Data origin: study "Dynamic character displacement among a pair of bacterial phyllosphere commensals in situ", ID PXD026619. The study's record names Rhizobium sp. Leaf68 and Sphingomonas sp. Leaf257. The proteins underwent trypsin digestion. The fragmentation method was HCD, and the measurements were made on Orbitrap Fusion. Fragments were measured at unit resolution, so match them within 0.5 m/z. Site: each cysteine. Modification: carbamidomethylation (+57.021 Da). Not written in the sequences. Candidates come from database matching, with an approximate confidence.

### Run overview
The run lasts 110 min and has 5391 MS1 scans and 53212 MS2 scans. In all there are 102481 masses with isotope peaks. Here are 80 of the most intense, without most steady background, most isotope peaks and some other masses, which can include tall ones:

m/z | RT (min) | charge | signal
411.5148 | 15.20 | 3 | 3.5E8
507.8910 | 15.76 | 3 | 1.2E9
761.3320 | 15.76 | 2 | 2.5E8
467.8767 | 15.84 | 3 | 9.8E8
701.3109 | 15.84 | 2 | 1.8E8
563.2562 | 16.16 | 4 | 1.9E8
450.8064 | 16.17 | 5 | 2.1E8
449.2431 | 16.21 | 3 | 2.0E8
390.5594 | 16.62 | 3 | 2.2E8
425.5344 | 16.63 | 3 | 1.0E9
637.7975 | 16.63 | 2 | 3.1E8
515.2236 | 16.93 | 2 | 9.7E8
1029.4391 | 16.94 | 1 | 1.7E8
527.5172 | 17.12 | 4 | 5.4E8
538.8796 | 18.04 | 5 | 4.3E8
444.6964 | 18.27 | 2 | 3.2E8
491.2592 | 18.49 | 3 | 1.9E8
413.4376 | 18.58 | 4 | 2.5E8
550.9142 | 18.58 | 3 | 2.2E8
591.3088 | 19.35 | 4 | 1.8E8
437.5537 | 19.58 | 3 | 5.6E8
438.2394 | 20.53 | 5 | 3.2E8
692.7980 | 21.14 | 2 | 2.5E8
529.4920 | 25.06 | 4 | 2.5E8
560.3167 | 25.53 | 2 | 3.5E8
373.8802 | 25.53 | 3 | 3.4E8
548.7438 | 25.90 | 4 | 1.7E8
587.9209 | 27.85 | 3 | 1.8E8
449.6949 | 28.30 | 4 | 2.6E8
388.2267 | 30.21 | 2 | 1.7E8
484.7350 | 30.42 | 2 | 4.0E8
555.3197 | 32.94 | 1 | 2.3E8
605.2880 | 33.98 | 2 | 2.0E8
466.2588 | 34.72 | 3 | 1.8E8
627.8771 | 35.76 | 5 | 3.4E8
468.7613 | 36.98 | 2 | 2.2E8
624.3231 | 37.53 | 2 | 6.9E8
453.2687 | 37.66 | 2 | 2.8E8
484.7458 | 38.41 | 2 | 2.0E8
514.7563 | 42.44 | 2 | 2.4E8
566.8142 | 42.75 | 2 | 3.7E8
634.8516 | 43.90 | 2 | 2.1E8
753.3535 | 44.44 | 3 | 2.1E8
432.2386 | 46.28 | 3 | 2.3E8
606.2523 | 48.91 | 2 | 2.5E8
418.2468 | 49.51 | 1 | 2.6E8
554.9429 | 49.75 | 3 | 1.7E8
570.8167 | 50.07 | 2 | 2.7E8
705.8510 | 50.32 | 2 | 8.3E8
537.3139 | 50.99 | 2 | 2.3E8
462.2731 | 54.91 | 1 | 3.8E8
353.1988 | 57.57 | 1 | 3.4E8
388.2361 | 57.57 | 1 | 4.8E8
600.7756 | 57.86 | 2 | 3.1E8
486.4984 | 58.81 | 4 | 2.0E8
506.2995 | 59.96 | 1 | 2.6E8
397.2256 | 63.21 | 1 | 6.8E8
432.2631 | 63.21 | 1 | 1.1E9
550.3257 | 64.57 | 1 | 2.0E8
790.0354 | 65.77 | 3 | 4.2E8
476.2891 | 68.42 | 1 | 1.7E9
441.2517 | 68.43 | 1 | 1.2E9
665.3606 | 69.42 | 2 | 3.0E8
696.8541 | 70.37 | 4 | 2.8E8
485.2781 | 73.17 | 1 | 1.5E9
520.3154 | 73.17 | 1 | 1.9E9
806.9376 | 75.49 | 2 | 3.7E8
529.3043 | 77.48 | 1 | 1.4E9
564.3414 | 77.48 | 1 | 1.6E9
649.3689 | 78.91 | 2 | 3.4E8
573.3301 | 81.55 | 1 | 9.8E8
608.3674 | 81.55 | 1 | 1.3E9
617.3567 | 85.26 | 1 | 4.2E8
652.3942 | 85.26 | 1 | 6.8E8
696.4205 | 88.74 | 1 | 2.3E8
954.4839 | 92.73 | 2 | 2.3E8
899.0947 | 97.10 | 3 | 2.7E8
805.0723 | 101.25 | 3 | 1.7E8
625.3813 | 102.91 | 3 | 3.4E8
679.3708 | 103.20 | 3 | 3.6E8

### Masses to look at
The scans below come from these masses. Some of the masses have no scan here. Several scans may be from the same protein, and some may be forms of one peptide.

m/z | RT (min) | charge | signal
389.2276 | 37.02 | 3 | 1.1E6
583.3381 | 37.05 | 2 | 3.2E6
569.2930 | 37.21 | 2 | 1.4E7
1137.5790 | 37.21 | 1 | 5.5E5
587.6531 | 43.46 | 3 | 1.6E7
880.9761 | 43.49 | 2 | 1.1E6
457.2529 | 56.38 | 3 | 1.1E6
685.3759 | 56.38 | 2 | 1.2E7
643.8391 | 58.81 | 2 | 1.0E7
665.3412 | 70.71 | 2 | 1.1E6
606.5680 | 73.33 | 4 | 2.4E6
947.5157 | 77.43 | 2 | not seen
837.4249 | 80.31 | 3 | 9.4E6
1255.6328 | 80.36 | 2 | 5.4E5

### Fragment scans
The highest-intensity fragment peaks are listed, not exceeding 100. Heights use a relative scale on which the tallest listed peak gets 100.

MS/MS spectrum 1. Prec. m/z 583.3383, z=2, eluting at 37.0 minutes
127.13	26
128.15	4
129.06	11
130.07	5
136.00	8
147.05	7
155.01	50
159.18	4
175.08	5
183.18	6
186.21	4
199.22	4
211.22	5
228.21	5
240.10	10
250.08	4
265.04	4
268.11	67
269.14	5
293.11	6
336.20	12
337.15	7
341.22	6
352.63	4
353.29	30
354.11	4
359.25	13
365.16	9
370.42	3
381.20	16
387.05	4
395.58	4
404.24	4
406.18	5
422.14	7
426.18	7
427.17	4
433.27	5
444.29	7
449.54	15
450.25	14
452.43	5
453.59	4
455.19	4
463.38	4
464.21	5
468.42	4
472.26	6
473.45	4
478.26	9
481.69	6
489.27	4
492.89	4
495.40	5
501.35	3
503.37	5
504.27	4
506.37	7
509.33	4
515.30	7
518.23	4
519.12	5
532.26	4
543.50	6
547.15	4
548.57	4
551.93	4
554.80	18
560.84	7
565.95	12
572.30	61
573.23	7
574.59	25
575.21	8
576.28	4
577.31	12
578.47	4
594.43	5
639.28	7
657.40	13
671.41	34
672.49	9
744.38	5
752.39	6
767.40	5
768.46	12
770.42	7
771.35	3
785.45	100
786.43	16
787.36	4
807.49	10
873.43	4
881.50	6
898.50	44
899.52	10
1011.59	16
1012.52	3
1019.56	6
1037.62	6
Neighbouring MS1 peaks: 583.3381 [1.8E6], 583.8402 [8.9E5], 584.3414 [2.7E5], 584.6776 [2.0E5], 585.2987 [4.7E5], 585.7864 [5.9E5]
Possible peptides:
  GPLLNVGRPDK (0.99)
Source protein: Helix-turn-helix domain-containing protein (N4G62_16140, A0ABU5LUG1, Sphingomonas sanguinis)
Labelled peaks: y7 = 785.45, b3 = 268.11, y5 = 572.30, b2 = 155.01, y8 = 898.50, y6 = 671.41, a4 = 353.29, a2 = 127.13, prec-H2O++ = 574.59, y10++ = 554.80, y9 = 1011.59, y7 iso1 = 786.43, b4 = 381.20, y8++ = 450.25, y3 = 359.25, b6-NH3 = 577.31, y7-NH3 = 768.46, y6++ = 336.20, y1-H2O = 129.06, y8 iso1 = 899.52, a3 = 240.10, b8 = 807.49, y6 iso1 = 672.49, b5-NH3 = 478.26, y1 = 147.05, y4 = 515.30, y5 iso1 = 573.23, y3-H2O = 341.22, y8-NH3 = 881.50, b10 = 1019.56, b5 = 495.40, b6 = 594.43, y7-H2O = 767.40, b6-NH3 iso1 = 578.47, b3-H2O = 250.08, y9 iso1 = 1012.52

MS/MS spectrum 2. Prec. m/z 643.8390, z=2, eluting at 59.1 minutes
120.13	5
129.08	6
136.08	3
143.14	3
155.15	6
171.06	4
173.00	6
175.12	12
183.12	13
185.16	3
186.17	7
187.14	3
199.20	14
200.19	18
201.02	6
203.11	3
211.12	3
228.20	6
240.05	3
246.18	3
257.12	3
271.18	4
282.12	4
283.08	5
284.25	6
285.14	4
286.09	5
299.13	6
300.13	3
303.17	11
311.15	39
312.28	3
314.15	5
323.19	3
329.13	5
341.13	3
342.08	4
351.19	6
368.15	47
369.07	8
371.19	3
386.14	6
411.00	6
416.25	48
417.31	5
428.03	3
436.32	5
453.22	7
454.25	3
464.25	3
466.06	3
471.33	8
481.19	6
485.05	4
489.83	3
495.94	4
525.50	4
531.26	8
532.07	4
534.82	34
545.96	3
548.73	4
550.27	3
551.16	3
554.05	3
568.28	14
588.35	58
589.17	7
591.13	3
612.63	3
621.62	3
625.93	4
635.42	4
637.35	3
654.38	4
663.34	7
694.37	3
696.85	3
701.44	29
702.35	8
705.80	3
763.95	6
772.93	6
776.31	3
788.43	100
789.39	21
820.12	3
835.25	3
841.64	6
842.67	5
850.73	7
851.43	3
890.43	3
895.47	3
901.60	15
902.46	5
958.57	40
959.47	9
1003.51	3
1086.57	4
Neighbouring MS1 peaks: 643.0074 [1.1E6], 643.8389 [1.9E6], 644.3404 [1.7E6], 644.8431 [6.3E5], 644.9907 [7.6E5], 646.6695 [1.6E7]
Possible peptides:
  EAQGLSLGDIGAR (0.99)
Source protein: Helix-turn-helix domain-containing protein (N4G62_16140, A0ABU5LUG1, Sphingomonas sanguinis)
Labelled peaks: y8 = 788.43, y6 = 588.35, y4 = 416.25, b4-H2O = 368.15, y10 = 958.57, b3-H2O = 311.15, y11-H2O++ = 534.82, y7 = 701.44, y8 iso1 = 789.39, y9 = 901.60, b6-H2O = 568.28, b2-H2O = 183.12, y1 = 175.12, y3 = 303.17, y10 iso1 = 959.47, y5 = 531.26, y7 iso1 = 702.35, y6 iso1 = 589.17, b4 = 386.14, b5-H2O = 481.19, y2-H2O = 228.20, a2 = 173.00, y9 iso1 = 902.46, b3 = 329.13, y4 iso1 = 417.31, y11 = 1086.57, y2 = 246.18

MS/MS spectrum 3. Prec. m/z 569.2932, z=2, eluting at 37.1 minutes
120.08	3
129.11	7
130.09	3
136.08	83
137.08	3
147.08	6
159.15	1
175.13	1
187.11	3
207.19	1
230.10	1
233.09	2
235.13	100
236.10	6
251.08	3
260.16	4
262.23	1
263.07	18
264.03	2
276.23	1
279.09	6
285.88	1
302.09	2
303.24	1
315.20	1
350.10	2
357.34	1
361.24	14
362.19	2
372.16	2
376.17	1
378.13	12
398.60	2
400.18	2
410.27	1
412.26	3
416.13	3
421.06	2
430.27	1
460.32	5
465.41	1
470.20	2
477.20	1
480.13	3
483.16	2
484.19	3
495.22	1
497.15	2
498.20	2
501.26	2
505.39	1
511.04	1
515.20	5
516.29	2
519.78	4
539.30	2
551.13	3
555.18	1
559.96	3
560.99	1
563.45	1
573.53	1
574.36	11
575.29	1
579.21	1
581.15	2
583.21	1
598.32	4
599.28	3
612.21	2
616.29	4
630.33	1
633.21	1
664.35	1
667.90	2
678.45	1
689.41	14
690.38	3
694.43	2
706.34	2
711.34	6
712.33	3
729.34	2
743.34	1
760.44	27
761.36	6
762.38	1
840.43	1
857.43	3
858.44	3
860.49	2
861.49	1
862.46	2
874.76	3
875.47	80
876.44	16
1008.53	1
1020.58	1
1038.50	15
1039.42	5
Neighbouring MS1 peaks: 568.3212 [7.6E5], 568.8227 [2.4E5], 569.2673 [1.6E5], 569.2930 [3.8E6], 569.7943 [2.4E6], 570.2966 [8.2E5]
Possible peptides:
  VYDADNVTLK (0.99)
Source protein: Helix-turn-helix domain-containing protein (N4G62_16140, A0ABU5LUG1, Sphingomonas sanguinis)
Labelled peaks: a2 = 235.13, immonium Y = 136.08, y8 = 875.47, y7 = 760.44, b2 = 263.07, y8 iso1 = 876.44, y9 = 1038.50, y3 = 361.24, y6 = 689.41, b3 = 378.13, y5 = 574.36, y1-H2O = 129.11, y1 = 147.08, y7 iso1 = 761.36, y9 iso1 = 1039.42, y4 = 460.32, y9++ = 519.78, y2 = 260.16, y8-H2O = 857.43, y6 iso1 = 690.38, a3 = 350.10, y3 iso1 = 362.19, y5 iso1 = 575.29

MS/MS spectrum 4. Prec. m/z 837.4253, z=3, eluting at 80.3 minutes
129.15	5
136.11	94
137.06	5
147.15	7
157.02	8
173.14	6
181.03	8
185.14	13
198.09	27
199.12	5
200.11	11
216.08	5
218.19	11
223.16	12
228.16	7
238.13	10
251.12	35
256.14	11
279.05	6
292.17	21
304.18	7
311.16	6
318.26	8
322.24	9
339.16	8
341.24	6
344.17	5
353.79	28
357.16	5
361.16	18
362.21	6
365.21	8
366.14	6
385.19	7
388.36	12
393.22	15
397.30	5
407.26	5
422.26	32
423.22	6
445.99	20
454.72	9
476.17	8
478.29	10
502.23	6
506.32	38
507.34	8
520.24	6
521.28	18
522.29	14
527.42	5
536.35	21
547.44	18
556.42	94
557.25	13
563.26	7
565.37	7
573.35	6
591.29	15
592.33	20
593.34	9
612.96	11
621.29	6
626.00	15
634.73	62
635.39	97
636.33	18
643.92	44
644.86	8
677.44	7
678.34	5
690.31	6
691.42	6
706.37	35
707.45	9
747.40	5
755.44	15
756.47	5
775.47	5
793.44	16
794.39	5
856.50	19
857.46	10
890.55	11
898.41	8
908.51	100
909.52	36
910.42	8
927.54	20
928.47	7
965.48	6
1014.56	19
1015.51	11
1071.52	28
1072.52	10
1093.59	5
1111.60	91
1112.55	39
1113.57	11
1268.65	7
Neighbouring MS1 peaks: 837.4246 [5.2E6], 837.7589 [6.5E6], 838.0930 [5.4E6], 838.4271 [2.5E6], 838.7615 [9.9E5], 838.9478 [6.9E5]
Possible peptides:
  HLAAIEASDYQSLPSATYAVGFAK (0.99)
Source protein: Helix-turn-helix domain-containing protein (N4G62_16140, A0ABU5LUG1, Sphingomonas sanguinis)
Labelled peaks: b9 = 908.51, b6 = 635.39, immonium Y = 136.11, y11++ = 556.42, y11 = 1111.60, b12-H2O++ = 634.73, b12++ = 643.92, y11 iso1 = 1112.55, b5 = 506.32, b9 iso1 = 909.52, b2 = 251.12, b7 = 706.37, y4 = 422.26, b7++ = 353.79, b10 = 1071.52, b10++ = 536.35, y6 = 592.33, y9 = 927.54, y10 = 1014.56, y8 = 856.50, b6 iso1 = 636.33, y5 = 521.28, b8 = 793.44, b4 = 393.22, y7 = 755.44, a2 = 223.16, y2 = 218.19, b9-H2O = 890.55, y10 iso1 = 1015.51, y12++ = 612.96, y2-H2O = 200.11, b10 iso1 = 1072.52, a5 = 478.29, y8 iso1 = 857.46, y6 iso1 = 593.34, b7 iso1 = 707.45, b9++ = 454.72, b3 = 322.24, b5 iso1 = 507.34, y3 = 365.21, b6++ = 318.26, y9 iso1 = 928.47, y1 = 147.15, b3-H2O = 304.18, b12-H2O = 1268.65, y4 iso1 = 423.22, b8-H2O = 775.47, y11-H2O = 1093.59, y1-H2O = 129.15, b8++ = 397.30, b8 iso1 = 794.39, y7 iso1 = 756.47

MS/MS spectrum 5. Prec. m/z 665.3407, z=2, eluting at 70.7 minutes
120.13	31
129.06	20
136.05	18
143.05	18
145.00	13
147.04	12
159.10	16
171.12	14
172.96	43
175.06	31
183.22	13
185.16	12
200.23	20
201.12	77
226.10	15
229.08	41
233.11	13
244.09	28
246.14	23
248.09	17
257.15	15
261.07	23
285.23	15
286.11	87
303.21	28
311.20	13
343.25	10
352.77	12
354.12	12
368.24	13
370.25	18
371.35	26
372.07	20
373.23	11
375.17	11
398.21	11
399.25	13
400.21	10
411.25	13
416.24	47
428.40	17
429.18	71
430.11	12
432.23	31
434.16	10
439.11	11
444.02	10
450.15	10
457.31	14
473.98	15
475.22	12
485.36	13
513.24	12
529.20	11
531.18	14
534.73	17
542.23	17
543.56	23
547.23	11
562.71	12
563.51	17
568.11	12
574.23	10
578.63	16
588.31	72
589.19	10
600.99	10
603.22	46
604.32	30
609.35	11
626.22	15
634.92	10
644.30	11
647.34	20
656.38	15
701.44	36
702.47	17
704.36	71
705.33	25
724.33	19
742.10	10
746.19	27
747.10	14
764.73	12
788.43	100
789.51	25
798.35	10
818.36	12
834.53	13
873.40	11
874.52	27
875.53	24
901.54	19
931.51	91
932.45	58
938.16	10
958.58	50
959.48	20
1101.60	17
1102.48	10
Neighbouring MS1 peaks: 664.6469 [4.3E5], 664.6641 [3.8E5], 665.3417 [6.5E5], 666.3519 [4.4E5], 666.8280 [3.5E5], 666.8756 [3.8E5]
Compared with scan 2, the neutral mass is about 43.00 Da heavier. Shared peaks include scan 2's y3, y4, y5, y6, y7, y8, y9 and y10. Moved by the same mass: that scan's b3 to 372.07, b4 to 429.18.
Possible peptides:
  [+43.0058]-EAQGLSLGDIGAR (0.90)
Source protein: Helix-turn-helix domain-containing protein (N4G62_16140, A0ABU5LUG1, Sphingomonas sanguinis)
Labelled peaks: y8 = 788.43, y6 = 588.31, b4 = 429.18, y10 = 958.58, y4 = 416.24, b1 = 172.96, y2-NH3 = 229.08, y7 = 701.44, y1 = 175.06, y3 = 303.21, b2 = 244.09, y8 iso1 = 789.51, y2 = 246.14, y10 iso1 = 959.48, b3 = 372.07, b7-H2O = 724.33, y9 = 901.54, y7 iso1 = 702.47, b5 = 542.23, b2-H2O = 226.10, prec-H2O++ = 656.38, y5 = 531.18, a1 = 145.00, y4-NH3 = 399.25, b4-H2O = 411.25, b4 iso1 = 430.11, b3-H2O = 354.12, y5-H2O = 513.24, y4-H2O = 398.21, y6 iso1 = 589.19

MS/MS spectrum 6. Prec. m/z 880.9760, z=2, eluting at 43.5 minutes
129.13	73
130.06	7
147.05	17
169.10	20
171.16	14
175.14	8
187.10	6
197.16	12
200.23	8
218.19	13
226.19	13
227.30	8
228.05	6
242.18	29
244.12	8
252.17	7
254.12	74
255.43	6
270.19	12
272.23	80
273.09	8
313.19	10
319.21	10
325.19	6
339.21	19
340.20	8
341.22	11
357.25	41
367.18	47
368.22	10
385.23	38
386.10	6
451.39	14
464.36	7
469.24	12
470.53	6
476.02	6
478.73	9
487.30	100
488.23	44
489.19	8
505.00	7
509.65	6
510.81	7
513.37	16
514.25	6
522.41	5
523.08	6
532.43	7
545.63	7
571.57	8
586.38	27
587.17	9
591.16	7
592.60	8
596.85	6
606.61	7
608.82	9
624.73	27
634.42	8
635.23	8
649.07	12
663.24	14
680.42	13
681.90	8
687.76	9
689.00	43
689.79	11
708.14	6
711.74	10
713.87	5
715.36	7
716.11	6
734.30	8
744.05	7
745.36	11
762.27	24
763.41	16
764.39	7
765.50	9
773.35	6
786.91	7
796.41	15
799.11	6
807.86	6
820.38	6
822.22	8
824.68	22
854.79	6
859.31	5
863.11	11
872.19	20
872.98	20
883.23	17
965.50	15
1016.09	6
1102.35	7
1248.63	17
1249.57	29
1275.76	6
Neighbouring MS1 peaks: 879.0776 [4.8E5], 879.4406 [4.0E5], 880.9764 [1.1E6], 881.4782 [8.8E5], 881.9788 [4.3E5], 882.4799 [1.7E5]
Possible peptides:
  IGTLKPGESYEVPATAK (0.99)
Source protein: a variant or close relative of Helix-turn-helix domain-containing protein (N4G62_16140, A0ABU5LUG1, Sphingomonas sanguinis)
Labelled peaks: y5 = 487.30, b3 = 272.23, b3-H2O = 254.12, y1-H2O = 129.13, b4-H2O = 367.18, y5 iso1 = 488.23, y13++ = 689.00, a4 = 357.25, b4 = 385.23, y6 = 586.38, y12++ = 624.73, y16++ = 824.68, prec-H2O++ = 872.19, y1 = 147.05, y12 = 1248.63, b5 = 513.37, b8 = 796.41, y9 = 965.50, b2 = 171.16, y2 = 218.19, y5-H2O = 469.24, y14++ = 745.36, b4-H2O iso1 = 368.22, y3 = 319.21, y2-H2O = 200.23, a3 = 244.12, y7 = 715.36, b5 iso1 = 514.25, b4 iso1 = 386.10

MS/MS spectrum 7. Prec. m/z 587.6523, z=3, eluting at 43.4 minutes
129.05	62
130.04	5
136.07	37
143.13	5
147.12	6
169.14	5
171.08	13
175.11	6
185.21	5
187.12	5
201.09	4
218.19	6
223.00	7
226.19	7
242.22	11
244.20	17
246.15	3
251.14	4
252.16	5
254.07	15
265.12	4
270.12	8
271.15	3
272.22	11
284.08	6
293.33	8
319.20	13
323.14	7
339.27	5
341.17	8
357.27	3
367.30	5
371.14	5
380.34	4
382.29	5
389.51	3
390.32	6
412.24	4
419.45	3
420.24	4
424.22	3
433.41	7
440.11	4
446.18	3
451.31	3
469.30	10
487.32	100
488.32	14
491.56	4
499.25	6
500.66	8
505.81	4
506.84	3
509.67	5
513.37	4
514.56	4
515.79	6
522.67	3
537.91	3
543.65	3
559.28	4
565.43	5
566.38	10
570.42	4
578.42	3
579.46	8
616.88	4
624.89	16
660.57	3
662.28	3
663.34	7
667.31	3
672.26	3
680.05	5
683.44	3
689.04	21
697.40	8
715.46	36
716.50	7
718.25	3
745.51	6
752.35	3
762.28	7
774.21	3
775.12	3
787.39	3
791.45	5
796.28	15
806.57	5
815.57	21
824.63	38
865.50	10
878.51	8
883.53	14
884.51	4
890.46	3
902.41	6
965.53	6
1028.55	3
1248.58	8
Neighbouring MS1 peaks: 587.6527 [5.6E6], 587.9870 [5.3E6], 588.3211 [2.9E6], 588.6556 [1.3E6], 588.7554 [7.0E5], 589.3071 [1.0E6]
The same neutral mass as scan 6, at another charge and at about the same time. Recurring here: that scan's y5, y7, y9, y12, y12++, y13++, y14++ and y16++.
Possible peptides:
  IGTLKPGESYEVPATAK (0.99)
Source protein: a variant or close relative of Helix-turn-helix domain-containing protein (N4G62_16140, A0ABU5LUG1, Sphingomonas sanguinis)
Labelled peaks: y5 = 487.32, y1-H2O = 129.05, y16++ = 824.63, immonium Y = 136.07, y7 = 715.46, y13++ = 689.04, y16-H2O++ = 815.57, a3 or y5++ = 244.20, y12++ = 624.89, y15++ = 796.28, b9 = 883.53, y5 iso1 = 488.32, b2 = 171.08, y3 = 319.20, b3 = 272.22, y5-H2O = 469.30, b9-H2O = 865.50, y8 = 878.51, b11-H2O++ = 579.46, y7-H2O = 697.40, y12 = 1248.58, y7 iso1 = 716.50, y2 = 218.19, y14++ = 745.51, y1 = 147.12, y9 = 965.53, b4-H2O = 367.30, a2 = 143.13, b9 iso1 = 884.51, b5 = 513.37, b10-H2O = 1028.55

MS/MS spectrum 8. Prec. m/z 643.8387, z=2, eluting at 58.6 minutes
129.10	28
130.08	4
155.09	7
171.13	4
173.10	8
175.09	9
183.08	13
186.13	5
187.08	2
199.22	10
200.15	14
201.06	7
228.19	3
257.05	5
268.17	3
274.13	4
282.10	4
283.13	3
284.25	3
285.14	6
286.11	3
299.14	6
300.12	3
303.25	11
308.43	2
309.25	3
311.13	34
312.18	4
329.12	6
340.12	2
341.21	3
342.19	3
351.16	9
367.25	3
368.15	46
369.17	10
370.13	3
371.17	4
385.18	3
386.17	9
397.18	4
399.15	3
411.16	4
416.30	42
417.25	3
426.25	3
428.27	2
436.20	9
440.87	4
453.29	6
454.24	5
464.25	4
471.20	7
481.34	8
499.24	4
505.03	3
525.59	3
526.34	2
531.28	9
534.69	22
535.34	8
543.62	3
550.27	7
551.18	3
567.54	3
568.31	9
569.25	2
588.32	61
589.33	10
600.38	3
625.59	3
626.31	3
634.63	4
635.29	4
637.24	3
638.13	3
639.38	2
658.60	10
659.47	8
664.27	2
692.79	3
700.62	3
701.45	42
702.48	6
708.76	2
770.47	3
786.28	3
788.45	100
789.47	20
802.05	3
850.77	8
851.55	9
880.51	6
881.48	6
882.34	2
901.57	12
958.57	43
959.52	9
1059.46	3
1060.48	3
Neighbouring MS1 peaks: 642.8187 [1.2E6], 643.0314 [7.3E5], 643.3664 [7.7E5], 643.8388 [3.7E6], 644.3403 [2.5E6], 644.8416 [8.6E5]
The same precursor as scan 2 and at about the same time. Shared peaks include that scan's y3, y4, y5, y6, y7, y8, y9 and y10.
Possible peptides:
  EAQGLSLGDIGAR (0.99)
Source protein: Helix-turn-helix domain-containing protein (N4G62_16140, A0ABU5LUG1, Sphingomonas sanguinis)
Labelled peaks: y8 = 788.45, y6 = 588.32, b4-H2O = 368.15, y10 = 958.57, y4 = 416.30, y7 = 701.45, b3-H2O = 311.13, y8 iso1 = 789.47, b2-H2O = 183.08, y9 = 901.57, y3 = 303.25, y6 iso1 = 589.33, b4 = 386.17, b6-H2O = 568.31, y5 = 531.28, y1 = 175.09, y7++ = 351.16, y10 iso1 = 959.52, b5-H2O = 481.34, a2 = 173.10, b3 = 329.12, y7 iso1 = 702.48, b5 = 499.24, y2-H2O = 228.19, y4 iso1 = 417.25, y8-H2O = 770.47

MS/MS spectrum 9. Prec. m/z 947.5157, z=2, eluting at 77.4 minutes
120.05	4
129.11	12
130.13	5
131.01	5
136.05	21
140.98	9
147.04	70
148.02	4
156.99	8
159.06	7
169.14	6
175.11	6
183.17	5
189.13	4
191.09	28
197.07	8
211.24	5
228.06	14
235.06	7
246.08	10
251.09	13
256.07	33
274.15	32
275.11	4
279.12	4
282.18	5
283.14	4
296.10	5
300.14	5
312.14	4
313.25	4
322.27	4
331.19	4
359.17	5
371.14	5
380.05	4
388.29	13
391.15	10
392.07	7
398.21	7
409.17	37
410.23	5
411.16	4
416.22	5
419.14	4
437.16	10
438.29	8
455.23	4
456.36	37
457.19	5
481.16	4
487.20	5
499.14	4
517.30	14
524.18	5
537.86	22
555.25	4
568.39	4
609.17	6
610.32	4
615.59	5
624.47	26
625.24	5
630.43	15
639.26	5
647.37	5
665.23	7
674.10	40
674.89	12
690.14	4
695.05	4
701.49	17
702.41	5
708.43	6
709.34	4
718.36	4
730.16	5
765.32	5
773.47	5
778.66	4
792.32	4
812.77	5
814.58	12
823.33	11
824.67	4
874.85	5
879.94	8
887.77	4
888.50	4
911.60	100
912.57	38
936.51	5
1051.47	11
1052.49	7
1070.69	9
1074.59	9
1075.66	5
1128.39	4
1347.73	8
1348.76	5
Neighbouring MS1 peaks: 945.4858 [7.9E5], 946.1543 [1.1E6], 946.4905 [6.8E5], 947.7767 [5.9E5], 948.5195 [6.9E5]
Possible peptides: unknown

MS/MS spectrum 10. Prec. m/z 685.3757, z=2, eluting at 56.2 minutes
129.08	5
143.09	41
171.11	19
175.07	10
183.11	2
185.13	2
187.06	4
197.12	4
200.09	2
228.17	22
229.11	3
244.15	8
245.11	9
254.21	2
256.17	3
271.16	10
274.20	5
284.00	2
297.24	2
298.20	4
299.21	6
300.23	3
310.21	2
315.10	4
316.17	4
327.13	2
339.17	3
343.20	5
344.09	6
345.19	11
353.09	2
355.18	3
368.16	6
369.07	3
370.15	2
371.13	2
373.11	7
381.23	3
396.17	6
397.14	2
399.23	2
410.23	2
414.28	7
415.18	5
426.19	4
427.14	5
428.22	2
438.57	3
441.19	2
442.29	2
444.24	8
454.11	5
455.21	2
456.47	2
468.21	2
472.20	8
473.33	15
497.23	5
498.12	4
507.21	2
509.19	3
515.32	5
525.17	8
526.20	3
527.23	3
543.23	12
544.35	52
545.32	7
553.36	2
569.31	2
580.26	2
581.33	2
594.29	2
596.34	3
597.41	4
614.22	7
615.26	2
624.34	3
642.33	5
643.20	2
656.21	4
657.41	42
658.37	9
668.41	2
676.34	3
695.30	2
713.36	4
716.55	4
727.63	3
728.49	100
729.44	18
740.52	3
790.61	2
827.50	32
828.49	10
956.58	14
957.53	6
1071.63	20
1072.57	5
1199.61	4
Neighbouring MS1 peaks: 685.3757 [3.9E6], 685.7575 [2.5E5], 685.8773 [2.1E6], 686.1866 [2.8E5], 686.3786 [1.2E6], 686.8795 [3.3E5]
Possible peptides:
  AVGADEVAIAQAVR (0.99)
Source protein: Helix-turn-helix domain-containing protein (N4G62_16140, A0ABU5LUG1, Sphingomonas sanguinis)
Labelled peaks: y7 = 728.49, y5 = 544.35, y6 = 657.41, a2 = 143.09, y8 = 827.50, b3 = 228.17, y10 = 1071.63, b2 = 171.11, y7 iso1 = 729.44, y4 = 473.33, y9 = 956.58, b6 = 543.23, y3 = 345.19, y8 iso1 = 828.49, y1 = 175.07, a4 = 271.16, y6 iso1 = 658.37, b6-H2O = 525.17, y5 iso1 = 545.32, y9 iso1 = 957.53, b5-H2O = 396.17, b4 = 299.21, b7 = 642.33, a6 = 515.32, y2 = 274.20, y10 iso1 = 1072.57, b8 = 713.36, y12 = 1199.61, b6-H2O iso1 = 526.20, b7-H2O = 624.34, y2-H2O = 256.17, b8-H2O = 695.30, b7 iso1 = 643.20

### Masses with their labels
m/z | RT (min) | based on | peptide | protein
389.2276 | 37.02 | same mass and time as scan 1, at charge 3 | GPLLNVGRPDK | Helix-turn-helix domain-containing protein (A0ABU5LUG1)
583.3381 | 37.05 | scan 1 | GPLLNVGRPDK | Helix-turn-helix domain-containing protein (A0ABU5LUG1)
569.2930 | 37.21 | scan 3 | VYDADNVTLK | Helix-turn-helix domain-containing protein (A0ABU5LUG1)
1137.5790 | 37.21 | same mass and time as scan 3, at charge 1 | VYDADNVTLK | Helix-turn-helix domain-containing protein (A0ABU5LUG1)
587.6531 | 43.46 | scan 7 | IGTLKPGESYEVPATAK | a variant or close relative of Helix-turn-helix domain-containing protein (A0ABU5LUG1)
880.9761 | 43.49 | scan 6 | IGTLKPGESYEVPATAK | a variant or close relative of Helix-turn-helix domain-containing protein (A0ABU5LUG1)
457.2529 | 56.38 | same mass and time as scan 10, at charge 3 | AVGADEVAIAQAVR | Helix-turn-helix domain-containing protein (A0ABU5LUG1)
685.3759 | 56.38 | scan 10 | AVGADEVAIAQAVR | Helix-turn-helix domain-containing protein (A0ABU5LUG1)
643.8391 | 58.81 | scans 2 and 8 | EAQGLSLGDIGAR | Helix-turn-helix domain-containing protein (A0ABU5LUG1)
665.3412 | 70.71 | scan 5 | [+43.0058]-EAQGLSLGDIGAR | Helix-turn-helix domain-containing protein (A0ABU5LUG1)
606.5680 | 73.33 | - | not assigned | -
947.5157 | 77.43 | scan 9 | not assigned | -
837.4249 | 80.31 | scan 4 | HLAAIEASDYQSLPSATYAVGFAK | Helix-turn-helix domain-containing protein (A0ABU5LUG1)
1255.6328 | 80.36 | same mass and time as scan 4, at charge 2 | HLAAIEASDYQSLPSATYAVGFAK | Helix-turn-helix domain-containing protein (A0ABU5LUG1)

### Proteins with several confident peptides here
- Scans 1, 2, 3, 4, 5, 6, 7, 8 and 10: 6 peptides of Helix-turn-helix domain-containing protein (N4G62_16140, A0ABU5LUG1, Sphingomonas sanguinis) or of its close relatives.